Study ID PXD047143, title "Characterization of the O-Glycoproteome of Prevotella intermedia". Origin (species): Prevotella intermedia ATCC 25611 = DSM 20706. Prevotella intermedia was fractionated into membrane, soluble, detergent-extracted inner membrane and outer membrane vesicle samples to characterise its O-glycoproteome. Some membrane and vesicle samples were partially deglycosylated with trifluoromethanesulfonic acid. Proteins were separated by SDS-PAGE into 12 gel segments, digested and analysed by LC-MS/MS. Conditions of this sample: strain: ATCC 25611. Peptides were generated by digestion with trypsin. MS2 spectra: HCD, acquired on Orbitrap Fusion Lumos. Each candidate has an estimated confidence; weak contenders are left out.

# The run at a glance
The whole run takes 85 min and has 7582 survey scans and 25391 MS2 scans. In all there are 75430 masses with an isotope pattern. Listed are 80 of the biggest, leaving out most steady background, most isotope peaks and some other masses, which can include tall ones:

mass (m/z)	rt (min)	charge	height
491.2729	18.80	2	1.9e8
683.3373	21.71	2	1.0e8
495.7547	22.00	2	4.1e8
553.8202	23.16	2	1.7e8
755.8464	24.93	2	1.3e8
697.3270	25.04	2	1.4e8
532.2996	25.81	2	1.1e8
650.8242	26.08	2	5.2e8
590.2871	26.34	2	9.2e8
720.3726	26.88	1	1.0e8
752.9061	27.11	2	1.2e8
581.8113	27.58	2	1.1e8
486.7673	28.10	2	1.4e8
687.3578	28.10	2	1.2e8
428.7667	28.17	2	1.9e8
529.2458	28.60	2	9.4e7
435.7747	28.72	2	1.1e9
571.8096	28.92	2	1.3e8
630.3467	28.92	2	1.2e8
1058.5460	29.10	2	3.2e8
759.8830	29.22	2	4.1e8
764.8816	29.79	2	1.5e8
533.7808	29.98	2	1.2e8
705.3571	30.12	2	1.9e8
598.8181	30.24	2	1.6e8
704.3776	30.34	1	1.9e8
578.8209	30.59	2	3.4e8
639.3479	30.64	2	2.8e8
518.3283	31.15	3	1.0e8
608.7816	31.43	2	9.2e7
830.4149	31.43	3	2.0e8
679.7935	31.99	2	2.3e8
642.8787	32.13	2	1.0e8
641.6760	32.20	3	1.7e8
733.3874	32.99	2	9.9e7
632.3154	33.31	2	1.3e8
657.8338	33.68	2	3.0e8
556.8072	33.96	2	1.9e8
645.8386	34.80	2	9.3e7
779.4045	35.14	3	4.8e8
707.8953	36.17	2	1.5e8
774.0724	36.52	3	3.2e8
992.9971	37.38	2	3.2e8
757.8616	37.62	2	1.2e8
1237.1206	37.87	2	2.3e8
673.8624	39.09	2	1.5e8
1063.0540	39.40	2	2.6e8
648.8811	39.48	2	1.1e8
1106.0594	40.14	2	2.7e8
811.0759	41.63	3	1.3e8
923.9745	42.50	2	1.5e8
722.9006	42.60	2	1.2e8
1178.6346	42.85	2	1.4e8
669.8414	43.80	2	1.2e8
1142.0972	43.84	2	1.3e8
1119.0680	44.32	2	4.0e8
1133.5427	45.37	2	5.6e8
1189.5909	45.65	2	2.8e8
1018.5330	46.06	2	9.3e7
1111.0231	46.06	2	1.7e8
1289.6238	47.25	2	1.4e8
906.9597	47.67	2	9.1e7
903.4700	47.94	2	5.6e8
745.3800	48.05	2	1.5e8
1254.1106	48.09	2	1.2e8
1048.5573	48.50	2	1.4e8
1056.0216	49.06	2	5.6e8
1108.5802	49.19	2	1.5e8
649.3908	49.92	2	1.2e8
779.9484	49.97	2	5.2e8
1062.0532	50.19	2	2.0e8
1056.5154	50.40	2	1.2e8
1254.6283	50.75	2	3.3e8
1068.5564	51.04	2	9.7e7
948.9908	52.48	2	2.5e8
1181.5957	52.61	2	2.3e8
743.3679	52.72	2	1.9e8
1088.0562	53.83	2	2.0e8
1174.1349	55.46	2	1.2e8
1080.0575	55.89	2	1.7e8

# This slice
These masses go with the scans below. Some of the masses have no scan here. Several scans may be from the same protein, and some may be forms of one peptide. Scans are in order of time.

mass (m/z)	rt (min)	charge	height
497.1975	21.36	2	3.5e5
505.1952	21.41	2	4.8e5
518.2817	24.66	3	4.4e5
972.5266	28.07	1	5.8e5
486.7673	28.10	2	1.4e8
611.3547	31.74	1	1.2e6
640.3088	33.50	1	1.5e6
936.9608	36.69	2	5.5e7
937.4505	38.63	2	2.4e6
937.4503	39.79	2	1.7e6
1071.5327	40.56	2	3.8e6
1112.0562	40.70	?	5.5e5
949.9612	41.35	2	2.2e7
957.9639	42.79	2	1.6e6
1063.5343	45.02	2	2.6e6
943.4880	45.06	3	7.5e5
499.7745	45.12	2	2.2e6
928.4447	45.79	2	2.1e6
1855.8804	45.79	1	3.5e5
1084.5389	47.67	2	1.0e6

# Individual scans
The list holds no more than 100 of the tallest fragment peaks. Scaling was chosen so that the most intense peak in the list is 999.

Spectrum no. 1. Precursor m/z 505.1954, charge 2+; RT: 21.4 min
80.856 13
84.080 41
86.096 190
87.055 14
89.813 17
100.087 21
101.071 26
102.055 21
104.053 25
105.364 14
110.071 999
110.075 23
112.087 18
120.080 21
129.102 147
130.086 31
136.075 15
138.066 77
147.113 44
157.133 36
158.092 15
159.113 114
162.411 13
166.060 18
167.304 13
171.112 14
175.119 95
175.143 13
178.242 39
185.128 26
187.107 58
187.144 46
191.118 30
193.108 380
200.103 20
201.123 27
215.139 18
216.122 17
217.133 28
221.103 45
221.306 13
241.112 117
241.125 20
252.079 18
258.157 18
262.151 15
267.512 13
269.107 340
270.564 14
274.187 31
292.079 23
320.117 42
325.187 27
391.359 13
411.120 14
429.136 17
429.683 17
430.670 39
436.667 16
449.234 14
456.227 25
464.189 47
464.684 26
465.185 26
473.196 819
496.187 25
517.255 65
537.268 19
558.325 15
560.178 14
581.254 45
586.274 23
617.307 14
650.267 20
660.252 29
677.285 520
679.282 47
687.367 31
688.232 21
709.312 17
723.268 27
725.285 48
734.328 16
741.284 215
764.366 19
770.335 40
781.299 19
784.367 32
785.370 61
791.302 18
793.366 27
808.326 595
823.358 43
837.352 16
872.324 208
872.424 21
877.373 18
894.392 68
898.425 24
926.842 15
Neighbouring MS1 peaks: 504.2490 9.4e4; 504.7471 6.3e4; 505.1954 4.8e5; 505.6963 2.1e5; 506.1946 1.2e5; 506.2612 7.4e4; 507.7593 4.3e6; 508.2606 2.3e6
Matched peaks: 101.071 (imm(Q)), 104.053 (imm(M)), 110.071 (imm(H)), 112.087 (imm(R-NH3)), 158.092 (y(1)-NH3+), 175.119 (y(1)+), 241.112 (a(2)+), 258.157 (y(2)-CH4SO+), 269.107 (b(2)+), 429.136 (b(3)+), 436.667 (y(6)++), 473.196 (precursor-CH4SO++), 496.187 (precursor-H2O++), 517.255 (y(4)-CH4SO+), 560.178 (b(4)+), 581.254 (y(4)+), 677.285 (y(5)-CH4SO+), 688.232 (b(5)+), 741.284 (y(5)+), 808.326 (y(6)-CH4SO+), 872.324 (y(6)+)
Best candidate: HMC[Carbamidomethyl]MQM[Oxidation]R, probability 0.98

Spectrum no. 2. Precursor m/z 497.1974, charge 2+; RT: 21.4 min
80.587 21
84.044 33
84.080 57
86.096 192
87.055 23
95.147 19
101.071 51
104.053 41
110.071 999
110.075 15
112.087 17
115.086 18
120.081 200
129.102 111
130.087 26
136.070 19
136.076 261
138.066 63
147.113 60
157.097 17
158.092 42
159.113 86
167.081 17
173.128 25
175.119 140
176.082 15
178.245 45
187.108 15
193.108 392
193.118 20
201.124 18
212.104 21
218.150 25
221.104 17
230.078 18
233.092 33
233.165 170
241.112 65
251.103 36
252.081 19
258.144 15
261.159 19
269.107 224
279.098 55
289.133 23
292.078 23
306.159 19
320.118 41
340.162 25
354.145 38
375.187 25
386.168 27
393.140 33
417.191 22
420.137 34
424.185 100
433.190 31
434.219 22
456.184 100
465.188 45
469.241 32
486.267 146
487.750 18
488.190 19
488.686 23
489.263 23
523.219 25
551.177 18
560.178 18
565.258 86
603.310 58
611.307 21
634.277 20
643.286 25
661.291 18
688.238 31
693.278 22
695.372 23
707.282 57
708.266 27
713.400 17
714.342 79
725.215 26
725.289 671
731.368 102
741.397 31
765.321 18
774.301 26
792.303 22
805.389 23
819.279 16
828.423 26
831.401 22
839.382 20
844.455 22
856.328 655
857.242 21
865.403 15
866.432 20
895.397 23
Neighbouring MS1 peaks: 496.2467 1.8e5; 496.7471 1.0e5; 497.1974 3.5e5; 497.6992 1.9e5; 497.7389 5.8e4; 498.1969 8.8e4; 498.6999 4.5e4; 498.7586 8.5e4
Compared with scan 1, the neutral mass is about 16.00 Da lighter. The peaks in common include scan 1's b(2)+, b(4)+, b(5)+ and y(1)+. Moved by the same mass: scan 1's y(4)+ to 565.258, y(5)+ to 725.289, y(6)+ to 856.328.
Matched peaks: 84.044 (imm(Q-NH3)), 101.071 (imm(Q)), 104.053 (imm(M)), 110.071 (imm(H)), 112.087 (imm(R-NH3)), 158.092 (y(1)-NH3+), 175.119 (y(1)+), 241.112 (a(2)+), 269.107 (b(2)+), 289.133 (y(2)-NH3+), 292.078 (int(MC[Carbamidomethyl])), 306.159 (y(2)+), 417.191 (y(3)-NH3+), 420.137 (int(C[Carbamidomethyl]MQ)), 434.219 (y(3)+), 488.190 (precursor-H2O++), 488.686 (precursor-NH3++), 551.177 (int(MC[Carbamidomethyl]MQ)), 560.178 (b(4)+), 565.258 (y(4)+), 688.238 (b(5)+), 708.266 (y(5)-NH3+), 725.289 (y(5)+), 819.279 (b(6)+), 856.328 (y(6)+)
Best candidate: HMC[Carbamidomethyl]MQMR, probability 0.99

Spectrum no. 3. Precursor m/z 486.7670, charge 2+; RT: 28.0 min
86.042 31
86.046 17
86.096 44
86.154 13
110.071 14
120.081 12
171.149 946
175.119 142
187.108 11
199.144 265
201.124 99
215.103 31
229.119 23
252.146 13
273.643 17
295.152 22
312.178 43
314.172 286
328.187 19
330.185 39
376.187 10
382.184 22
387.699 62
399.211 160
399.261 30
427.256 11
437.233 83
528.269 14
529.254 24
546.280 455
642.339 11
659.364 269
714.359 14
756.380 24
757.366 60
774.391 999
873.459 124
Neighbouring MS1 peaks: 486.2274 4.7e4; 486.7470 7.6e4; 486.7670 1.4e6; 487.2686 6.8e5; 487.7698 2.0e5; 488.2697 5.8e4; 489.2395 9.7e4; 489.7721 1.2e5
Matched peaks: 86.096 (imm(L/I)), 110.071 (imm(H)), 120.081 (imm(F)), 171.149 (a(2)+), 175.119 (y(1)+), 187.108 (int(VD-CO)), 199.144 (b(2)+), 201.124 (int(DI-CO)), 215.103 (int(VD)), 229.119 (int(DI)), 273.643 (y(4)++), 295.152 (y(2)-NH3+), 312.178 (y(2)+), 314.172 (b(3)+), 328.187 (int(VDI)), 330.185 (y(5)++), 376.187 (int(DIF)), 382.184 (y(3)-NH3+), 387.699 (y(6)++), 399.211 (y(3)+), 399.261 (a(4)+), 427.256 (b(4)+), 437.233 (y(7)++), 528.269 (y(4)-H2O+), 529.254 (y(4)-NH3+), 546.280 (y(4)+), 642.339 (y(5)-NH3+), 659.364 (y(5)+), 756.380 (y(6)-H2O+), 757.366 (y(6)-NH3+), 774.391 (y(6)+), 873.459 (y(7)+)
Best candidate: VVDIFSHR, probability 0.99

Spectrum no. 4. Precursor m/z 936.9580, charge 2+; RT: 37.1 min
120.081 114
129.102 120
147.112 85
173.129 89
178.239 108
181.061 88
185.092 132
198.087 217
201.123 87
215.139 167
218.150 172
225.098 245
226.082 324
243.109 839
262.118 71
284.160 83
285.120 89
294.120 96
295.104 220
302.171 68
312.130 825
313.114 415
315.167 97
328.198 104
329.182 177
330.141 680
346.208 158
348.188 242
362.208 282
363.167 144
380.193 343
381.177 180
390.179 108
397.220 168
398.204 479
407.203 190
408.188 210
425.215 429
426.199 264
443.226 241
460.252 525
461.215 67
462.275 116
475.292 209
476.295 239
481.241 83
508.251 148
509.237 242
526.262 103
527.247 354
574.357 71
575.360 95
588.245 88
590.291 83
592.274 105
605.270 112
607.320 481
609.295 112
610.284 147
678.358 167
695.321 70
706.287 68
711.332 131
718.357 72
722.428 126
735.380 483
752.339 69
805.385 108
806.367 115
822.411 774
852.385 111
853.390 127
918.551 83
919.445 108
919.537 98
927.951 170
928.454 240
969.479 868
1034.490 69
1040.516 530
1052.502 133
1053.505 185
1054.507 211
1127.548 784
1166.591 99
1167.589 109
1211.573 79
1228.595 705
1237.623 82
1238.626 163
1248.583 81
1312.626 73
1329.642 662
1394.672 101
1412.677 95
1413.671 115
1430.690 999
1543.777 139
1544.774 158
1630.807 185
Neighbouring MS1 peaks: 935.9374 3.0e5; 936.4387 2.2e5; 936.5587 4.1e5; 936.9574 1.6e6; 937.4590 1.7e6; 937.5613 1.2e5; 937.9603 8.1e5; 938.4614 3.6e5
Matched peaks: 120.081 (imm(F)), 129.102 (y(1)-H2O+), 147.112 (y(1)+), 201.123 (y(2)-NH3+), 215.139 (int(IT)), 218.150 (y(2)+), 225.098 (b(2)-H2O+), 226.082 (b(2)-NH3+), 243.109 (b(2)+), 262.118 (int(FN)), 284.160 (int(SIT-H2O)), 302.171 (int(SIT)), 312.130 (b(3)-H2O+), 313.114 (b(3)-NH3+), 315.167 (int(NSI)), 328.198 (y(3)-H2O+), 329.182 (y(3)-NH3+), 330.141 (b(3)+), 346.208 (y(3)+), 363.167 (int(AFSG)), 390.179 (int(FNQ)), 425.215 (b(4)-H2O+), 426.199 (b(4)-NH3+), 443.226 (b(4)+), 460.252 (y(4)+), 461.215 (int(AFNQ)), 526.262 (b(5)-H2O+), 527.247 (b(5)-NH3+), 590.291 (y(5)-NH3+), 607.320 (y(5)+), 678.358 (y(6)+), 718.357 (y(7)-NH3+), 735.380 (y(7)+), 805.385 (y(8)-NH3+), 822.411 (y(8)+), 927.951 (precursor-H2O++), 928.454 (precursor-H2O++ isotope), 969.479 (y(9)+), 1040.516 (y(10)+), 1127.548 (y(11)+), 1211.573 (y(12)-NH3+), 1228.595 (y(12)+), 1248.583 (b(13)-H2O+), 1312.626 (y(13)-NH3+), 1329.642 (y(13)+), 1412.677 (y(14)-H2O+), 1413.671 (b(14)+), 1430.690 (y(14)+), 1543.777 (y(15)+), 1544.774 (y(15)+ isotope), 1630.807 (y(16)+)
Best candidate: QNSITTTSAFSGAFNQAK, probability 0.99

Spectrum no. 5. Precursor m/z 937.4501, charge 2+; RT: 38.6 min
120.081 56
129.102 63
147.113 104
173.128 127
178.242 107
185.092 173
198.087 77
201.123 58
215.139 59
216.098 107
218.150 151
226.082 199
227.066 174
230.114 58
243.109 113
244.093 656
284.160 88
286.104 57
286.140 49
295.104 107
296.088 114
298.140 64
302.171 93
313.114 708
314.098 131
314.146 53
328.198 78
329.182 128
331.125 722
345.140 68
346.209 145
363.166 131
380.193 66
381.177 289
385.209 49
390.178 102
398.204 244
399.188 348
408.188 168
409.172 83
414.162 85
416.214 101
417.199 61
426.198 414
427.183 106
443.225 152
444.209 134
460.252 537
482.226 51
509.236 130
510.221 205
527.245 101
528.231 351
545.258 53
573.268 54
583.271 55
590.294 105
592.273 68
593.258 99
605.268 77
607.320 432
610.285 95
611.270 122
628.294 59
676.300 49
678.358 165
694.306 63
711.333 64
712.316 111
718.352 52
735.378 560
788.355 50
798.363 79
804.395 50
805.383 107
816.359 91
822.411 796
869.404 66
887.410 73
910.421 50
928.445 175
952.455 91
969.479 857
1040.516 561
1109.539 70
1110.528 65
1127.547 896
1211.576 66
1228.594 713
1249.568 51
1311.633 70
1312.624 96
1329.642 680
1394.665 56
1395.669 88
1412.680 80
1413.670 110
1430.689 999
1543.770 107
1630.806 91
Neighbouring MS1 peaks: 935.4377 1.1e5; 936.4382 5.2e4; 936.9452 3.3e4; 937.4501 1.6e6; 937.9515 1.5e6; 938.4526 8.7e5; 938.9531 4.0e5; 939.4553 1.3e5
Compared with scan 4, this peptide measures about 0.98 Da heavier. Shared peaks include scan 4's y(9)+, y(10)+, y(11)+, y(12)+, y(13)+, y(14)+, y(15)+ and y(16)+. Moved by the same mass: that scan's b(2)+ to 244.093, b(3)+ to 331.125, b(4)+ to 444.209.
Matched peaks: 120.081 (imm(F)), 129.102 (y(1)-H2O+), 147.113 (y(1)+), 201.123 (y(2)-NH3+), 215.139 (int(IT)), 216.098 (a(2)+), 218.150 (y(2)+), 226.082 (b(2)-H2O+), 227.066 (b(2)-NH3+), 243.109 (int(NQ)), 244.093 (b(2)+), 284.160 (int(SIT-H2O)), 302.171 (int(SIT)), 313.114 (b(3)-H2O+), 314.098 (b(3)-NH3+), 314.146 (int(NQA)), 328.198 (y(3)-H2O+), 329.182 (y(3)-NH3+), 331.125 (b(3)+), 346.209 (y(3)+), 363.166 (int(AFSG)), 390.178 (int(FNQ)), 416.214 (a(4)+), 417.199 (int(N[Deamidated]SIT)), 426.198 (b(4)-H2O+), 427.183 (b(4)-NH3+), 443.225 (y(4)-NH3+), 444.209 (b(4)+), 460.252 (y(4)+), 527.245 (b(5)-H2O+), 528.231 (b(5)-NH3+), 545.258 (b(5)+), 590.294 (y(5)-NH3+), 607.320 (y(5)+), 628.294 (b(6)-H2O+), 678.358 (y(6)+), 718.352 (y(7)-NH3+), 735.378 (y(7)+), 804.395 (y(8)-H2O+), 805.383 (y(8)-NH3+), 822.411 (y(8)+), 887.410 (b(9)-H2O+), 928.445 (precursor-H2O++), 952.455 (y(9)-NH3+), 969.479 (y(9)+), 1040.516 (y(10)+), 1109.539 (y(11)-H2O+), 1110.528 (y(11)-NH3+), 1127.547 (y(11)+), 1211.576 (y(12)-NH3+), 1228.594 (y(12)+), 1249.568 (b(13)-H2O+), 1311.633 (y(13)-H2O+), 1312.624 (y(13)-NH3+), 1329.642 (y(13)+), 1412.680 (y(14)-H2O+), 1413.670 (y(14)-NH3+), 1430.689 (y(14)+), 1543.770 (y(15)+), 1630.806 (y(16)+)
Best candidate: QN[Deamidated]SITTTSAFSGAFNQAK, probability 0.85 / Q[Deamidated]NSITTTSAFSGAFNQAK, probability 0.15
The site of the modification is ambiguous.

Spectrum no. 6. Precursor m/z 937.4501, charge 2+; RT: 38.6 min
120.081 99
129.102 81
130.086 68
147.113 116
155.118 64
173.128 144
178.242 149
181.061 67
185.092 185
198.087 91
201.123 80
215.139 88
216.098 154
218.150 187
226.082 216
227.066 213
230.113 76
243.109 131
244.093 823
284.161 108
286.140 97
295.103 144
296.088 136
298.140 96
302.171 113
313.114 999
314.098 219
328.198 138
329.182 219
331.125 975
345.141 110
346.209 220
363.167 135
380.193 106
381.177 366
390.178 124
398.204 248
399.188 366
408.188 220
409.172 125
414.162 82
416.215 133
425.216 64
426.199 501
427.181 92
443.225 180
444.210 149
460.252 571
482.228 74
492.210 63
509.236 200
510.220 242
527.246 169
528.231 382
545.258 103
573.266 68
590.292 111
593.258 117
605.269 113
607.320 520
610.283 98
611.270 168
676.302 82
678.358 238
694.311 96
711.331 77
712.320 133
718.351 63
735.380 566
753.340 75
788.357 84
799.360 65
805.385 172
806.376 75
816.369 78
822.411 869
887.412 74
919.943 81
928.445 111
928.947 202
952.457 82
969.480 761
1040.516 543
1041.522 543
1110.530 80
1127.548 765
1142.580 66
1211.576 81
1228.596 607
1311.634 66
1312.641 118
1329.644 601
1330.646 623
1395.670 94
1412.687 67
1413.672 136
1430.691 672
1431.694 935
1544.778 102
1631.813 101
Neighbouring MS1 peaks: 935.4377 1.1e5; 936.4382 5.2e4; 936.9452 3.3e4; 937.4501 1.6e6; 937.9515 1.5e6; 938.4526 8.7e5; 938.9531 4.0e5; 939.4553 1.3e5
Same precursor as scan 5 and at about the same time. The peaks in common include scan 5's y(7)+, y(8)+, y(9)+, y(10)+, y(11)+, y(12)+, y(13)+ and y(14)+.
Matched peaks: 120.081 (imm(F)), 129.102 (y(1)-H2O+), 130.086 (y(1)-NH3+), 147.113 (y(1)+), 201.123 (y(2)-NH3+), 215.139 (int(IT)), 216.098 (a(2)+), 218.150 (y(2)+), 226.082 (b(2)-H2O+), 227.066 (b(2)-NH3+), 243.109 (int(NQ)), 244.093 (b(2)+), 284.161 (int(SIT-H2O)), 302.171 (int(SIT)), 313.114 (b(3)-H2O+), 314.098 (b(3)-NH3+), 328.198 (y(3)-H2O+), 329.182 (y(3)-NH3+), 331.125 (b(3)+), 346.209 (y(3)+), 363.167 (int(AFSG)), 390.178 (int(FNQ)), 416.215 (a(4)+), 426.199 (b(4)-H2O+), 427.181 (b(4)-NH3+), 443.225 (y(4)-NH3+), 444.210 (b(4)+), 460.252 (y(4)+), 527.246 (b(5)-H2O+), 528.231 (b(5)-NH3+), 545.258 (b(5)+), 590.292 (y(5)-NH3+), 607.320 (y(5)+), 678.358 (y(6)+), 718.351 (y(7)-NH3+), 735.380 (y(7)+), 805.385 (y(8)-NH3+), 816.369 (b(8)-H2O+), 822.411 (y(8)+), 887.412 (b(9)-H2O+), 928.445 (precursor-H2O++), 928.947 (precursor-H2O++ isotope), 952.457 (y(9)-NH3+), 969.480 (y(9)+), 1040.516 (y(10)+), 1041.522 (y(10)+ isotope), 1110.530 (y(11)-NH3+), 1127.548 (y(11)+), 1211.576 (y(12)-NH3+), 1228.596 (y(12)+), 1311.634 (y(13)-H2O+), 1329.644 (y(13)+), 1330.646 (y(13)+ isotope), 1412.687 (y(14)-H2O+), 1413.672 (y(14)-NH3+), 1430.691 (y(14)+), 1431.694 (y(14)+ isotope)
Best candidate: QN[Deamidated]SITTTSAFSGAFNQAK, probability 0.90 / Q[Deamidated]NSITTTSAFSGAFNQAK, probability 0.10
The site of the modification is ambiguous.

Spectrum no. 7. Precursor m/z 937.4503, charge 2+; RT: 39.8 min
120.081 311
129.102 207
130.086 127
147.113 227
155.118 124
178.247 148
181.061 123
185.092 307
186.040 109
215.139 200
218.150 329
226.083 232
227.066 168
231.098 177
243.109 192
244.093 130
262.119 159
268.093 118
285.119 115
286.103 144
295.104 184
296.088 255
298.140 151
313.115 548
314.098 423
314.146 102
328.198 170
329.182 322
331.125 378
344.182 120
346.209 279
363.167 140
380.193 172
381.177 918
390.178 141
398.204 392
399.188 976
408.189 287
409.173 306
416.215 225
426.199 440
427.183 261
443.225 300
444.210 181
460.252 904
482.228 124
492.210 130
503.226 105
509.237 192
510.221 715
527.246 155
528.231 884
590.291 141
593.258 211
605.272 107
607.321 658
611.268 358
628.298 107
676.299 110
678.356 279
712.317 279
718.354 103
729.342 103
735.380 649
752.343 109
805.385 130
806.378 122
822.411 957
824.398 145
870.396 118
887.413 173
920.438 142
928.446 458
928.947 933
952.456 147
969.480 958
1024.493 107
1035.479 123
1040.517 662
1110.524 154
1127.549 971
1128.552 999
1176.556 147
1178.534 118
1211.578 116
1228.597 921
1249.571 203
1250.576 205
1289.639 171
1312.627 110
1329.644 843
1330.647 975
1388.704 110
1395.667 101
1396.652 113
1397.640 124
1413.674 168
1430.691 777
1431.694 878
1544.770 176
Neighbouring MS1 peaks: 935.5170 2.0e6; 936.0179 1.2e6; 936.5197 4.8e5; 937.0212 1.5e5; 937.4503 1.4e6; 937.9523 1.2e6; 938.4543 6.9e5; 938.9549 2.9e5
Same precursor as scan 5. Shared peaks include that scan's y(7)+, y(8)+, y(9)+, y(10)+, y(11)+, y(12)+, y(13)+ and y(14)+.
Matched peaks: 120.081 (imm(F)), 129.102 (y(1)-H2O+), 130.086 (y(1)-NH3+), 147.113 (y(1)+), 215.139 (int(IT)), 218.150 (y(2)+), 226.083 (b(2)-H2O+), 227.066 (b(2)-NH3+), 243.109 (int(NQ)), 244.093 (b(2)+), 262.119 (int(FN)), 313.115 (b(3)-H2O+), 314.098 (b(3)-NH3+), 314.146 (int(NQA)), 328.198 (y(3)-H2O+), 329.182 (y(3)-NH3+), 331.125 (b(3)+), 346.209 (y(3)+), 363.167 (int(AFSG)), 390.178 (int(FNQ)), 416.215 (a(4)+), 426.199 (b(4)-H2O+), 427.183 (b(4)-NH3+), 443.225 (y(4)-NH3+), 444.210 (b(4)+), 460.252 (y(4)+), 527.246 (b(5)-H2O+), 528.231 (b(5)-NH3+), 590.291 (y(5)-NH3+), 607.321 (y(5)+), 628.298 (b(6)-H2O+), 678.356 (y(6)+), 718.354 (y(7)-NH3+), 729.342 (b(7)-H2O+), 735.380 (y(7)+), 805.385 (y(8)-NH3+), 822.411 (y(8)+), 887.413 (b(9)-H2O+), 928.446 (precursor-H2O++), 928.947 (precursor-H2O++ isotope), 952.456 (y(9)-NH3+), 969.480 (y(9)+), 1040.517 (y(10)+), 1110.524 (y(11)-NH3+), 1127.549 (y(11)+), 1128.552 (y(11)+ isotope), 1178.534 (b(12)-H2O+), 1211.578 (y(12)-NH3+), 1228.597 (y(12)+), 1249.571 (b(13)-H2O+), 1250.576 (b(13)-H2O+ isotope), 1312.627 (y(13)-NH3+), 1329.644 (y(13)+), 1330.647 (y(13)+ isotope), 1413.674 (y(14)-NH3+), 1430.691 (y(14)+), 1431.694 (y(14)+ isotope)
Best candidate: QN[Deamidated]SITTTSAFSGAFNQAK, probability 0.98

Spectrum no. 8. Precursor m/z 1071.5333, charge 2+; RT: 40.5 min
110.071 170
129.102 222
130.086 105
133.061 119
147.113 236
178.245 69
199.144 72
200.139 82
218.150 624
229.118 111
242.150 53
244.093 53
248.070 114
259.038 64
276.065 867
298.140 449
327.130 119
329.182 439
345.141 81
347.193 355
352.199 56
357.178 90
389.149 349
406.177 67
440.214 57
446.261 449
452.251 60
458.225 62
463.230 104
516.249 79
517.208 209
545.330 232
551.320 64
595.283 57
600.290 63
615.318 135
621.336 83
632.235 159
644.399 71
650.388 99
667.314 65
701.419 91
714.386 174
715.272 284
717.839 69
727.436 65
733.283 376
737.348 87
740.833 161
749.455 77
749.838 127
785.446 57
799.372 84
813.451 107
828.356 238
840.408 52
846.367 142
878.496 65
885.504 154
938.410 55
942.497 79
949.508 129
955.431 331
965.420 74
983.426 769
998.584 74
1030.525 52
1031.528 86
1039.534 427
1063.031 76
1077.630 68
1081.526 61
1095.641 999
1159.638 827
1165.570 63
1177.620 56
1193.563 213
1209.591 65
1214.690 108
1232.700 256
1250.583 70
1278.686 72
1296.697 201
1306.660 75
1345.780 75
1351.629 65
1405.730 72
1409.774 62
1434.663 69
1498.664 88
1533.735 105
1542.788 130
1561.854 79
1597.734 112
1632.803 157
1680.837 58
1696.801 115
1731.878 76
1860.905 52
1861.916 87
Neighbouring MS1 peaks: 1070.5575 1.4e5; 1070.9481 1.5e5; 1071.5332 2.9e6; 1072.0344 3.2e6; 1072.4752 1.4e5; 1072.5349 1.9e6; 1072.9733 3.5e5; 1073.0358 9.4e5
Matched peaks: 110.071 (imm(H)), 129.102 (y(1)-H2O+), 130.086 (y(1)-NH3+), 147.113 (y(1)+), 199.144 (int(VV)), 200.139 (y(2)-H2O+), 218.150 (y(2)+), 229.118 (int(VE)), 242.150 (int(IQ)), 244.093 (int(QD)), 248.070 (a(2)+), 276.065 (b(2)+), 327.130 (int(QDT-H2O)), 329.182 (y(3)-H2O+), 345.141 (int(QDT)), 347.193 (y(3)+), 352.199 (int(TLH)), 357.178 (int(IQD)), 389.149 (b(3)+), 446.261 (y(4)+), 458.225 (int(IQDT)), 516.249 (int(PLGTM[Oxidation])), 517.208 (b(4)+), 545.330 (y(5)+), 615.318 (int(PLGTM[Oxidation]V)), 632.235 (b(5)+), 644.399 (y(6)+), 667.314 (b(12)-H2O++), 715.272 (b(6)-H2O+), 727.436 (y(7)-CH4SO+), 733.283 (b(6)+), 740.833 (b(13)-H2O++), 749.838 (b(13)++), 799.372 (b(14)++), 828.356 (b(7)-H2O+), 846.367 (b(7)+), 885.504 (y(9)-CH4SO+), 949.508 (y(9)+), 955.431 (a(8)+), 965.420 (b(8)-H2O+), 983.426 (b(8)+), 998.584 (y(10)-CH4SO+), 1039.534 (precursor-CH4SO++), 1095.641 (y(11)-CH4SO+), 1159.638 (y(11)+), 1165.570 (a(10)+), 1193.563 (b(10)+), 1232.700 (y(12)-CH4SO+), 1250.583 (b(11)+), 1278.686 (y(12)-H2O+), 1296.697 (y(12)+), 1345.780 (y(13)-CH4SO+), 1351.629 (b(12)+), 1409.774 (y(13)+), 1434.663 (b(13)-CH4SO+), 1498.664 (b(13)+), 1533.735 (b(14)-CH4SO+), 1561.854 (y(15)-CH4SO+), 1597.734 (b(14)+), 1632.803 (b(15)-CH4SO+), 1696.801 (b(15)+), 1731.878 (b(16)-CH4SO+), 1860.905 (b(17)-CH4SO+), 1861.916 (b(17)-CH4SO+ isotope)
Best candidate: DC[Carbamidomethyl]IQDTLHPLGTM[Oxidation]VVVEAK, probability 0.99

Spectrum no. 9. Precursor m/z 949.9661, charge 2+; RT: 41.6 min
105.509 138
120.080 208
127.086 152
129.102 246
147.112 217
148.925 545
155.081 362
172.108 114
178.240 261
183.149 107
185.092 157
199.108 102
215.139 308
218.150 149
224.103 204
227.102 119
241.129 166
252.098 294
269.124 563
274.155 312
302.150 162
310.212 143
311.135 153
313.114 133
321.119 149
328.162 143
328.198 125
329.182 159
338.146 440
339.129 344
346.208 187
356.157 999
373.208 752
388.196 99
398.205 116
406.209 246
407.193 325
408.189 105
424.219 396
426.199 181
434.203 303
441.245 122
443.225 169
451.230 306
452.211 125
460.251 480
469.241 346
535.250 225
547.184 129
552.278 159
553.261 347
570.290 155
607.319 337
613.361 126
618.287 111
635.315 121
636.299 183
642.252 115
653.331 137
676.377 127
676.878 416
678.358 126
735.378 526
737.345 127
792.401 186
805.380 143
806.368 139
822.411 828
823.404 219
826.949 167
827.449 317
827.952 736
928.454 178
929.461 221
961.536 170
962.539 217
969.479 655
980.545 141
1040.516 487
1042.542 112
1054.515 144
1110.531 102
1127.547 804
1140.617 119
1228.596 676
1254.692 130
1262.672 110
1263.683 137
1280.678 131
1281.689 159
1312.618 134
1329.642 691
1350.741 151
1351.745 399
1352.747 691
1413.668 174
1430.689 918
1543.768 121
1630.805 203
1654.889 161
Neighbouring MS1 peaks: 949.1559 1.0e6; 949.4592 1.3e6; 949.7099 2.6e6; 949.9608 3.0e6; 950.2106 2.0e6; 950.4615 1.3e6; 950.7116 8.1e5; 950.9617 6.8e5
Relative to scan 4, this peptide measures about 26.02 Da heavier. Shared peaks include that scan's y(9)+, y(10)+, y(11)+, y(12)+, y(13)+, y(14)+, y(15)+ and y(16)+. Moved by the same mass: scan 4's b(2)+ to 269.124, b(3)+ to 356.157, b(4)+ to 469.241.
Matched peaks: 120.080 (imm(F)), 127.086 (a(1)+), 129.102 (y(1)-H2O+), 147.112 (y(1)+), 155.081 (b(1)+), 215.139 (int(IT)), 218.150 (y(2)+), 241.129 (a(2)+), 252.098 (b(2)-NH3+), 269.124 (b(2)+), 328.162 (a(3)+), 328.198 (y(3)-H2O+), 329.182 (y(3)-NH3+), 338.146 (b(3)-H2O+), 339.129 (b(3)-NH3+), 346.208 (y(3)+), 356.157 (b(3)+), 407.193 (int(TSAF)), 441.245 (a(4)+), 443.225 (y(4)-NH3+), 451.230 (b(4)-H2O+), 452.211 (b(4)-NH3+), 460.251 (y(4)+), 469.241 (b(4)+), 552.278 (b(5)-H2O+), 553.261 (b(5)-NH3+), 570.290 (b(5)+), 607.319 (y(5)+), 653.331 (b(6)-H2O+), 678.358 (y(6)+), 735.378 (y(7)+), 805.380 (y(8)-NH3+), 822.411 (y(8)+), 969.479 (y(9)+), 1040.516 (y(10)+), 1110.531 (y(11)-NH3+), 1127.547 (y(11)+), 1228.596 (y(12)+), 1312.618 (y(13)-NH3+), 1329.642 (y(13)+), 1413.668 (y(14)-NH3+), 1430.689 (y(14)+), 1543.768 (y(15)+), 1630.805 (y(16)+)
Best candidate: [Delta:H(2)C(2)]-QNSITTTSAFSGAFNQAK, probability 0.85

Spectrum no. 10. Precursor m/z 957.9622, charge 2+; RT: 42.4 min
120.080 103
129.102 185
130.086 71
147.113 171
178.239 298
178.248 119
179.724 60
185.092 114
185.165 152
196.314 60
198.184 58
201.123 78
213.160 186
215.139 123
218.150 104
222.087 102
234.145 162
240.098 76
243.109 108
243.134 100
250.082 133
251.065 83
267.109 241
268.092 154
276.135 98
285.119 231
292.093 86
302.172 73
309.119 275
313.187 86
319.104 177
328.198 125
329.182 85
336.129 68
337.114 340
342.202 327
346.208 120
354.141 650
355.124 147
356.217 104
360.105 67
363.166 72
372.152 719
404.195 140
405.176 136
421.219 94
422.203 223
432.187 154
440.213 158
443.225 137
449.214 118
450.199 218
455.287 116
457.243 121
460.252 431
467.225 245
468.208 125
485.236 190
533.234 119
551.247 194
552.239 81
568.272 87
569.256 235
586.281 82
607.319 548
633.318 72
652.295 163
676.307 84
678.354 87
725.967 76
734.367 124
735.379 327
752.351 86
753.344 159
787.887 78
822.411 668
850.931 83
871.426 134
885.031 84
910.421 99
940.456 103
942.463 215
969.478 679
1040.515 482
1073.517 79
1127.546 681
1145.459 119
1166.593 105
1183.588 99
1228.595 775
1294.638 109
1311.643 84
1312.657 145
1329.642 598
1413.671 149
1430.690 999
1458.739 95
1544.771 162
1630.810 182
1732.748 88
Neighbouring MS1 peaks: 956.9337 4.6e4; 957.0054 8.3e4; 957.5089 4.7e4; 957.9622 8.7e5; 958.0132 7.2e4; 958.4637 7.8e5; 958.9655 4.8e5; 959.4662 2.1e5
Compared with scan 4, the neutral mass is about 42.01 Da heavier. The peaks in common include that scan's y(8)+, y(9)+, y(10)+, y(11)+, y(12)+, y(13)+, y(14)+ and y(16)+. Shifted by that mass: scan 4's b(2)+ to 285.119, b(3)+ to 372.152, b(4)+ to 485.236.
Matched peaks: 120.080 (imm(F)), 129.102 (y(1)-H2O+), 130.086 (y(1)-NH3+), 147.113 (y(1)+), 201.123 (y(2)-NH3+), 215.139 (int(IT)), 218.150 (y(2)+), 243.109 (int(NQ)), 267.109 (b(2)-H2O+), 268.092 (b(2)-NH3+), 276.135 (int(GAF)), 285.119 (b(2)+), 302.172 (int(SIT)), 328.198 (y(3)-H2O+), 329.182 (y(3)-NH3+), 346.208 (y(3)+), 354.141 (b(3)-H2O+), 355.124 (b(3)-NH3+), 363.166 (int(AFSG)), 372.152 (b(3)+), 443.225 (y(4)-NH3+), 457.243 (a(4)+), 460.252 (y(4)+), 467.225 (b(4)-H2O+), 468.208 (b(4)-NH3+), 485.236 (b(4)+), 568.272 (b(5)-H2O+), 569.256 (b(5)-NH3+), 586.281 (b(5)+), 607.319 (y(5)+), 678.354 (y(6)+), 735.379 (y(7)+), 822.411 (y(8)+), 969.478 (y(9)+), 1040.515 (y(10)+), 1127.546 (y(11)+), 1228.595 (y(12)+), 1311.643 (y(13)-H2O+), 1329.642 (y(13)+), 1413.671 (y(14)-NH3+), 1430.690 (y(14)+), 1630.810 (y(16)+)
Best candidate: [Acetyl]-QNSITTTSAFSGAFNQAK, probability 0.80

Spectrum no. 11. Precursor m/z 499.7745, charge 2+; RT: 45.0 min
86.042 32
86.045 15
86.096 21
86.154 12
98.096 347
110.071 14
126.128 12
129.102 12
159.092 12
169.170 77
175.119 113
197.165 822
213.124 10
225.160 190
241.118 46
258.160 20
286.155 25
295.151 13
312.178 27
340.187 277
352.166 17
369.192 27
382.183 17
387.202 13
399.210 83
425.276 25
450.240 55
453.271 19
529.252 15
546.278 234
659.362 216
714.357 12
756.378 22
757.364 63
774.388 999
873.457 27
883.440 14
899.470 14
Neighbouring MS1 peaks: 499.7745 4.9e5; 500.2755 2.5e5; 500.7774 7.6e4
Matched peaks: 86.096 (imm(L/I)), 98.096 (a(1)+), 110.071 (imm(H)), 175.119 (y(1)+), 197.165 (a(2)+), 225.160 (b(2)+), 295.151 (y(2)-NH3+), 312.178 (y(2)+), 340.187 (b(3)+), 382.183 (y(3)-NH3+), 399.210 (y(3)+), 425.276 (a(4)+), 453.271 (b(4)+), 529.252 (y(4)-NH3+), 546.278 (y(4)+), 659.362 (y(5)+), 756.378 (y(6)-H2O+), 757.364 (y(6)-NH3+), 774.388 (y(6)+), 873.457 (y(7)+)
Best candidate: [Delta:H(2)C(2)]-VVDIFSHR, probability 0.45

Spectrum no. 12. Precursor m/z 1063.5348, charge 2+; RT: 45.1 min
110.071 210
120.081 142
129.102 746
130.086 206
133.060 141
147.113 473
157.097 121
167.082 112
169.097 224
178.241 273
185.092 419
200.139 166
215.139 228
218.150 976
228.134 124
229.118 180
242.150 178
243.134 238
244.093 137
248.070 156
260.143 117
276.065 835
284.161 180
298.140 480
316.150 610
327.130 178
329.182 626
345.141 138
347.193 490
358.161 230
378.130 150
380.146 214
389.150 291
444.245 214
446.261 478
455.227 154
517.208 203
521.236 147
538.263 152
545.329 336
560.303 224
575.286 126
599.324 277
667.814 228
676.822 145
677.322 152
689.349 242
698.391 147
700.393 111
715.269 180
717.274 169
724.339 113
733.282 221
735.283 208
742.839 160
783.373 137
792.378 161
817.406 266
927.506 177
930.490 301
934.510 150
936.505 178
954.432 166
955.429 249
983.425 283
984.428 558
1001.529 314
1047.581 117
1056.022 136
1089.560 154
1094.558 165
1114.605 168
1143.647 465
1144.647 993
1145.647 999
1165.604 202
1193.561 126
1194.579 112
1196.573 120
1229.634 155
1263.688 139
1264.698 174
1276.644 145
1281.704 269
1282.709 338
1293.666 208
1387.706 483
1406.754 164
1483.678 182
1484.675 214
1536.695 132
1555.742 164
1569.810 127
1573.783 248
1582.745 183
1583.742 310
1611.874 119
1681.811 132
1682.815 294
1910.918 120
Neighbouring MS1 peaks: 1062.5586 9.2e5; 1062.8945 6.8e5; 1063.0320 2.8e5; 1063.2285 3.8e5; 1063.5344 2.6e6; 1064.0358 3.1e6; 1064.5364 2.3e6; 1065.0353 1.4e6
Against scan 8, this peptide measures about 16.00 Da lighter. The peaks in common include scan 8's b(6)+, b(8)+, b(10)+, y(1)+, y(2)+, y(3)+, y(4)+ and y(5)+. Shifted by that mass: scan 8's y(11)+ to 1143.647.
Matched peaks: 110.071 (imm(H)), 129.102 (y(1)-H2O+), 130.086 (y(1)-NH3+), 147.113 (y(1)+), 200.139 (y(2)-H2O+), 218.150 (y(2)+), 248.070 (a(2)+), 276.065 (b(2)+), 327.130 (int(QDT-H2O)), 329.182 (y(3)-H2O+), 345.141 (int(QDT)), 347.193 (y(3)+), 389.150 (b(3)+), 446.261 (y(4)+), 517.208 (b(4)+), 545.329 (y(5)+), 599.324 (int(PLGTMV)), 715.269 (b(6)-H2O+), 733.282 (b(6)+), 955.429 (a(8)+), 983.425 (b(8)+), 1143.647 (y(11)+), 1193.561 (b(10)+), 1263.688 (y(12)-NH3+), 1264.698 (y(12)-NH3+ isotope)
Best candidate: DC[Carbamidomethyl]IQDTLHPLGTMVVVEAK, probability 0.99

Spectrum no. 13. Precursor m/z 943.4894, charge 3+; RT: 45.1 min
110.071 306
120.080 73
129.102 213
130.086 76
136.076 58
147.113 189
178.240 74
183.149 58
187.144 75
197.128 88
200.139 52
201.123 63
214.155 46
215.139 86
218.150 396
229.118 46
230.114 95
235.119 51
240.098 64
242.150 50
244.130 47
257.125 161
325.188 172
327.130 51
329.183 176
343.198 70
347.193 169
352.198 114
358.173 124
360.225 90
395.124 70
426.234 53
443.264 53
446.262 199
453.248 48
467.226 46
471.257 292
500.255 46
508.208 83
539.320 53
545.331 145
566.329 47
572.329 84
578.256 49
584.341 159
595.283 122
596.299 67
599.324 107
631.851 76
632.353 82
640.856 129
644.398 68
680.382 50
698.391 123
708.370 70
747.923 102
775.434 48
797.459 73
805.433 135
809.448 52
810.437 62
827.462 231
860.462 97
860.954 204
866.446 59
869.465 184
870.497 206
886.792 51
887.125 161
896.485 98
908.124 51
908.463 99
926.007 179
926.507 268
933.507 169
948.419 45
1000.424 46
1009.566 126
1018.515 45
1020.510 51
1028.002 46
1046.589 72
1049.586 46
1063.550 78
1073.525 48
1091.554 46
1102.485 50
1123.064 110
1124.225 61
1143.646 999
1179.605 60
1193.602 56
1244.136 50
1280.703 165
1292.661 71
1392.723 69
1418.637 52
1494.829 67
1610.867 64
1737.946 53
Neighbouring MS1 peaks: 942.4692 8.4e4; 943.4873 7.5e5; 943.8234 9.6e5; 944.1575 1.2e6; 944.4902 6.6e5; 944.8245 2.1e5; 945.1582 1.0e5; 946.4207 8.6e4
Compared with scan 12, the neutral mass is about 702.39 Da heavier. Recurring here: scan 12's y(1)+, y(2)+, y(3)+, y(4)+, y(5)+ and y(11)+.
Matched peaks: 110.071 (imm(H)), 129.102 (y(1)-H2O+), 130.086 (y(1)-NH3+), 147.113 (y(1)+), 187.144 (a(2)+), 197.128 (b(2)-H2O+), 200.139 (y(2)-H2O+), 201.123 (y(2)-NH3+), 214.155 (int(QI-CO)), 215.139 (b(2)+), 218.150 (y(2)+), 229.118 (int(VE)), 230.114 (int(TQ)), 235.119 (int(HP)), 242.150 (int(QI)), 244.130 (int(KD)), 257.125 (int(QQ)), 325.188 (b(3)-H2O+), 329.183 (y(3)-H2O+), 343.198 (b(3)+), 347.193 (y(3)+), 352.198 (int(TLH)), 358.173 (int(TQQ)), 395.124 (int(KDC[Trioxidation])), 443.264 (a(4)+), 446.262 (y(4)+), 453.248 (b(4)-H2O+), 467.226 (int(DTLH)), 471.257 (b(4)+), 500.255 (int(PLGTM)), 508.208 (int(IKDC[Trioxidation])), 545.331 (y(5)+), 566.329 (b(5)-H2O+), 572.329 (y(11)++), 584.341 (b(5)+), 599.324 (int(PLGTMV)), 631.851 (y(12)-H2O++), 632.353 (y(12)-H2O++ isotope), 640.856 (y(12)++), 644.398 (y(6)+), 747.923 (y(14)++), 775.434 (y(7)+), 805.433 (y(15)++), 809.448 (b(7)-H2O+), 810.437 (b(7)-NH3+), 827.462 (b(7)+), 860.462 (y(16)-H2O++), 860.954 (y(16)-NH3++), 869.465 (y(16)++), 926.007 (y(17)++), 926.507 (y(17)++ isotope), 933.507 (y(9)+), 1018.515 (b(18)-H2O++), 1046.589 (y(10)+), 1073.525 (b(9)-H2O+), 1123.064 (y(20)++), 1143.646 (y(11)+), 1179.605 (y(21)++), 1280.703 (y(12)+), 1418.637 (b(12)-NH3+), 1494.829 (y(14)+)
Best candidate: LTQQIKDC[Trioxidation]IQDTLHPLGTMVVVEAK, probability 0.90

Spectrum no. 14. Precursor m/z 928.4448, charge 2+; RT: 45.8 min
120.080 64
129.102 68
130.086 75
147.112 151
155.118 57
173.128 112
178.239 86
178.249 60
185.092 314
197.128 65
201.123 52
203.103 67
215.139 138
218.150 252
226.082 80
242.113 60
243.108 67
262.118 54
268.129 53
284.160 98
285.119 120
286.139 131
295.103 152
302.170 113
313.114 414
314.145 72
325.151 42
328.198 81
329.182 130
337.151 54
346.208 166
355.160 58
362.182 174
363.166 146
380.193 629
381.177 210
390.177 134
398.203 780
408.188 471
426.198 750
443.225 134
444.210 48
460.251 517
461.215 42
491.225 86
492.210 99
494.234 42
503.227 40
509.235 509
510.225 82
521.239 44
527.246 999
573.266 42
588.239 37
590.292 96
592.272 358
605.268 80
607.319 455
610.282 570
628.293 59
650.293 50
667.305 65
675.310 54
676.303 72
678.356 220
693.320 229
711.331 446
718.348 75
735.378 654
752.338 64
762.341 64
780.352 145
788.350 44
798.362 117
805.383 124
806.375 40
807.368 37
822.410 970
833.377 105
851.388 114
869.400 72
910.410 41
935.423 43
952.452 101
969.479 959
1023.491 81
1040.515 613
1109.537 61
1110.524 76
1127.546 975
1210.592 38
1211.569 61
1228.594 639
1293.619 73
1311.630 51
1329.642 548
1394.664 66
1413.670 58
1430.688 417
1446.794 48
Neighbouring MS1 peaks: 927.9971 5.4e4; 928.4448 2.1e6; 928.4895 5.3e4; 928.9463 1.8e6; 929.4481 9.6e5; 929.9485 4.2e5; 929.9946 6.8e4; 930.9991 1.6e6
Relative to scan 4, this peptide measures about 17.03 Da lighter. The peaks in common include that scan's y(7)+, y(8)+, y(9)+, y(10)+, y(11)+, y(12)+, y(13)+ and y(14)+. Shifted by that mass: scan 4's b(2)+ to 226.082, b(3)+ to 313.114, b(4)+ to 426.198.
Matched peaks: 120.080 (imm(F)), 129.102 (y(1)-H2O+), 130.086 (y(1)-NH3+), 147.112 (y(1)+), 185.092 (int(TT-H2O)), 197.128 (int(IT-H2O)), 201.123 (y(2)-NH3+), 203.103 (int(TT)), 215.139 (int(IT)), 218.150 (y(2)+), 226.082 (b(2)+), 243.108 (int(NQ)), 262.118 (int(FN)), 284.160 (int(SIT-H2O)), 285.119 (a(3)+), 295.103 (b(3)-H2O+), 302.170 (int(SIT)), 313.114 (b(3)+), 314.145 (int(NQA)), 328.198 (y(3)-H2O+), 329.182 (y(3)-NH3+), 346.208 (y(3)+), 363.166 (int(AFSG)), 390.177 (int(FNQ)), 398.203 (a(4)+), 408.188 (b(4)-H2O+), 426.198 (b(4)+), 443.225 (y(4)-NH3+), 460.251 (y(4)+), 461.215 (int(AFNQ)), 509.235 (b(5)-H2O+), 510.225 (b(5)-NH3+), 527.246 (b(5)+), 590.292 (y(5)-NH3+), 607.319 (y(5)+), 610.282 (b(6)-H2O+), 628.293 (b(6)+), 678.356 (y(6)+), 711.331 (b(7)-H2O+), 718.348 (y(7)-NH3+), 735.378 (y(7)+), 798.362 (b(8)-H2O+), 805.383 (y(8)-NH3+), 822.410 (y(8)+), 869.400 (b(9)-H2O+), 952.452 (y(9)-NH3+), 969.479 (y(9)+), 1023.491 (y(10)-NH3+), 1040.515 (y(10)+), 1109.537 (y(11)-H2O+), 1110.524 (y(11)-NH3+), 1127.546 (y(11)+), 1210.592 (y(12)-H2O+), 1211.569 (y(12)-NH3+), 1228.594 (y(12)+), 1311.630 (y(13)-H2O+), 1329.642 (y(13)+), 1413.670 (y(14)-NH3+), 1430.688 (y(14)+)
Best candidate: [Gln->pyro-Glu]-QNSITTTSAFSGAFNQAK, probability 0.99

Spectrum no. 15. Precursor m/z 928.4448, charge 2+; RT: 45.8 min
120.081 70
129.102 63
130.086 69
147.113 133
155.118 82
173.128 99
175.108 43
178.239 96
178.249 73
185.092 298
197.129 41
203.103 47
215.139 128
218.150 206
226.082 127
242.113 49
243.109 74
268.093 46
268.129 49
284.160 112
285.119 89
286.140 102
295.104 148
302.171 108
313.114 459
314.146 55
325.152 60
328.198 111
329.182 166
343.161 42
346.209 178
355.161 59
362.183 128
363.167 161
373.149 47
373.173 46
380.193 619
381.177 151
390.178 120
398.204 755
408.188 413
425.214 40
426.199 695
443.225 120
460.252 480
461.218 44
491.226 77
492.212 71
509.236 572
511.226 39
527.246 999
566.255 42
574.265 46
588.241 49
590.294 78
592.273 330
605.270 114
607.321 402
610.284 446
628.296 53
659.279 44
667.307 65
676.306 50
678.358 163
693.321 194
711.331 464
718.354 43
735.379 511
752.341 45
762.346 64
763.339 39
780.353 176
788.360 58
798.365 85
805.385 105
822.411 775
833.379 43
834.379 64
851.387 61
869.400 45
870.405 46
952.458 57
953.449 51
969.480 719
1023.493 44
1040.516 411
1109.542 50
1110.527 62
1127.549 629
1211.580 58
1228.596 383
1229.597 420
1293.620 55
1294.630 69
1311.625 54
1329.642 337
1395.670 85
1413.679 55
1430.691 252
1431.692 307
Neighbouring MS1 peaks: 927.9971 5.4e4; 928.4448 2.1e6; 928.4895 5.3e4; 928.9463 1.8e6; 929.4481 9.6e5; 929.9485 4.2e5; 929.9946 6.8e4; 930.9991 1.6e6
The same precursor as scan 14 and at about the same time. Shared peaks include scan 14's y(7)+, y(8)+, y(9)+, y(10)+, y(11)+, y(12)+, y(13)+ and y(14)+.
Matched peaks: 120.081 (imm(F)), 129.102 (y(1)-H2O+), 130.086 (y(1)-NH3+), 147.113 (y(1)+), 175.108 (int(TT-CO)), 185.092 (int(TT-H2O)), 197.129 (int(IT-H2O)), 203.103 (int(TT)), 215.139 (int(IT)), 218.150 (y(2)+), 226.082 (b(2)+), 243.109 (int(NQ)), 284.160 (int(SIT-H2O)), 285.119 (a(3)+), 295.104 (b(3)-H2O+), 302.171 (int(SIT)), 313.114 (b(3)+), 314.146 (int(NQA)), 328.198 (y(3)-H2O+), 329.182 (y(3)-NH3+), 346.209 (y(3)+), 363.167 (int(AFSG)), 390.178 (int(FNQ)), 398.204 (a(4)+), 408.188 (b(4)-H2O+), 426.199 (b(4)+), 443.225 (y(4)-NH3+), 460.252 (y(4)+), 461.218 (int(AFNQ)), 509.236 (b(5)-H2O+), 527.246 (b(5)+), 590.294 (y(5)-NH3+), 607.321 (y(5)+), 610.284 (b(6)-H2O+), 628.296 (b(6)+), 678.358 (y(6)+), 711.331 (b(7)-H2O+), 718.354 (y(7)-NH3+), 735.379 (y(7)+), 798.365 (b(8)-H2O+), 805.385 (y(8)-NH3+), 822.411 (y(8)+), 869.400 (b(9)-H2O+), 870.405 (b(9)-H2O+ isotope), 952.458 (y(9)-NH3+), 969.480 (y(9)+), 1023.493 (y(10)-NH3+), 1040.516 (y(10)+), 1109.542 (y(11)-H2O+), 1110.527 (y(11)-NH3+), 1127.549 (y(11)+), 1211.580 (y(12)-NH3+), 1228.596 (y(12)+), 1229.597 (y(12)+ isotope), 1311.625 (y(13)-H2O+), 1329.642 (y(13)+), 1430.691 (y(14)+), 1431.692 (y(14)+ isotope)
Best candidate: [Gln->pyro-Glu]-QNSITTTSAFSGAFNQAK, probability 0.99

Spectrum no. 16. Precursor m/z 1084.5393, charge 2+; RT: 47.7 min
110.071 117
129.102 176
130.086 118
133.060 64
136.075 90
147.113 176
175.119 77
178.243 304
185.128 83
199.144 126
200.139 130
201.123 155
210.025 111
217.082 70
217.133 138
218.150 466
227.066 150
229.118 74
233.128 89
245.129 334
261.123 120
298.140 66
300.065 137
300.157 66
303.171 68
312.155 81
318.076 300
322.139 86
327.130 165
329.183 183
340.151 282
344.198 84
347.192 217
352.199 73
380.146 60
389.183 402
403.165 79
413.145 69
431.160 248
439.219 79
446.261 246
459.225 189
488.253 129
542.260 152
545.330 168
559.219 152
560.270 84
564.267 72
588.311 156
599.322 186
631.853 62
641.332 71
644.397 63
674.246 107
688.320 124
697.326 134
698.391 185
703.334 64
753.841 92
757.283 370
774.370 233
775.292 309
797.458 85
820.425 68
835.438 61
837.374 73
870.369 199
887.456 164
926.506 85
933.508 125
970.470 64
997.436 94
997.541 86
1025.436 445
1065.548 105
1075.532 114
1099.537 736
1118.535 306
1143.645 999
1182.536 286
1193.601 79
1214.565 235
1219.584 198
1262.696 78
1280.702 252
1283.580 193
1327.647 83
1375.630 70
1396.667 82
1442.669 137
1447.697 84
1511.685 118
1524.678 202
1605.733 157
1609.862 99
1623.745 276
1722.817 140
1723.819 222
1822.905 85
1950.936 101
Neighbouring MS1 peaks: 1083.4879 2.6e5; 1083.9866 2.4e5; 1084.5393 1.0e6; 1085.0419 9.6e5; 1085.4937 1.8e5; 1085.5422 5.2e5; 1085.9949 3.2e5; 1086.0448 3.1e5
Compared with scan 12, the neutral mass is about 42.01 Da heavier. Recurring here: scan 12's y(1)+, y(2)+, y(3)+, y(4)+, y(5)+ and y(11)+. Moved by the same mass: that scan's b(2)+ to 318.076, b(3)+ to 431.160, b(4)+ to 559.219, b(6)+ to 775.292, b(8)+ to 1025.436.
Matched peaks: 110.071 (imm(H)), 129.102 (y(1)-H2O+), 130.086 (y(1)-NH3+), 147.113 (y(1)+), 199.144 (int(VV)), 200.139 (y(2)-H2O+), 201.123 (y(2)-NH3+), 217.082 (int(DT)), 218.150 (y(2)+), 229.118 (int(VE)), 300.065 (b(2)-H2O+), 300.157 (int(VEA)), 318.076 (b(2)+), 329.183 (y(3)-H2O+), 347.192 (y(3)+), 352.199 (int(TLH)), 389.183 (int(GTMV)), 403.165 (a(3)+), 413.145 (b(3)-H2O+), 431.160 (b(3)+), 446.261 (y(4)+), 545.330 (y(5)+), 559.219 (b(4)+), 599.322 (int(PLGTMV)), 631.853 (y(12)-H2O++), 644.397 (y(6)+), 674.246 (b(5)+), 688.320 (b(12)-H2O++), 697.326 (b(12)++), 753.841 (b(13)-H2O++), 757.283 (b(6)-H2O+), 775.292 (b(6)+), 870.369 (b(7)-H2O+), 933.508 (y(9)+), 997.436 (a(8)+), 1025.436 (b(8)+), 1075.532 (precursor-H2O++), 1143.645 (y(11)+), 1262.696 (y(12)-H2O+), 1280.702 (y(12)+), 1375.630 (b(12)-H2O+), 1524.678 (b(13)+), 1605.733 (b(14)-H2O+), 1609.862 (y(15)+), 1623.745 (b(14)+), 1722.817 (b(15)+), 1723.819 (b(15)+ isotope), 1950.936 (b(17)+)
Best candidate: [Acetyl]-DC[Carbamidomethyl]IQDTLHPLGTMVVVEAK, probability 0.85

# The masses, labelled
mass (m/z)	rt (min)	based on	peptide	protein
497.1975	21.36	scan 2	HMC[Carbamidomethyl]MQMR	folE
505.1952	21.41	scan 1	HMC[Carbamidomethyl]MQM[Oxidation]R	folE
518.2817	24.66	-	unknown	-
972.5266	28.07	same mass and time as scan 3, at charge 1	VVDIFSHR	folE
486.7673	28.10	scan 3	VVDIFSHR	folE
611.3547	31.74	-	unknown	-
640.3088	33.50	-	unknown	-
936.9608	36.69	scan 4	QNSITTTSAFSGAFNQAK	folE
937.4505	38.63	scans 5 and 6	QN[Deamidated]SITTTSAFSGAFNQAK (site uncertain)	folE
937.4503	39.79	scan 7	QN[Deamidated]SITTTSAFSGAFNQAK	folE
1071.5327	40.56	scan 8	DC[Carbamidomethyl]IQDTLHPLGTM[Oxidation]VVVEAK	folE
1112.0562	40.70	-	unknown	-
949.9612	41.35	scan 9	[Delta:H(2)C(2)]-QNSITTTSAFSGAFNQAK	folE
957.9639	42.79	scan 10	[Acetyl]-QNSITTTSAFSGAFNQAK (uncertain)	folE, if the peptide is right
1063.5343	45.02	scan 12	DC[Carbamidomethyl]IQDTLHPLGTMVVVEAK	folE
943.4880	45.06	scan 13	LTQQIKDC[Trioxidation]IQDTLHPLGTMVVVEAK	folE
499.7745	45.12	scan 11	[Delta:H(2)C(2)]-VVDIFSHR (only a guess)	folE, if the peptide is right
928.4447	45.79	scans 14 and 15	[Gln->pyro-Glu]-QNSITTTSAFSGAFNQAK	folE
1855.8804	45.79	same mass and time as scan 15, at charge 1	[Gln->pyro-Glu]-QNSITTTSAFSGAFNQAK	folE
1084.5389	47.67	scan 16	[Acetyl]-DC[Carbamidomethyl]IQDTLHPLGTMVVVEAK	folE

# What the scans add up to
- Scans 1, 2, 3, 4, 5, 6, 7, 8, 9, 12, 13, 14, 15 and 16: 5 peptides of GTP cyclohydrolase 1 (folE, A0A1P8JLX4). These scans cover residues 114-121, 128-159 and 164-181 of its 197 residues. Scans 10 and 11 may belong here too.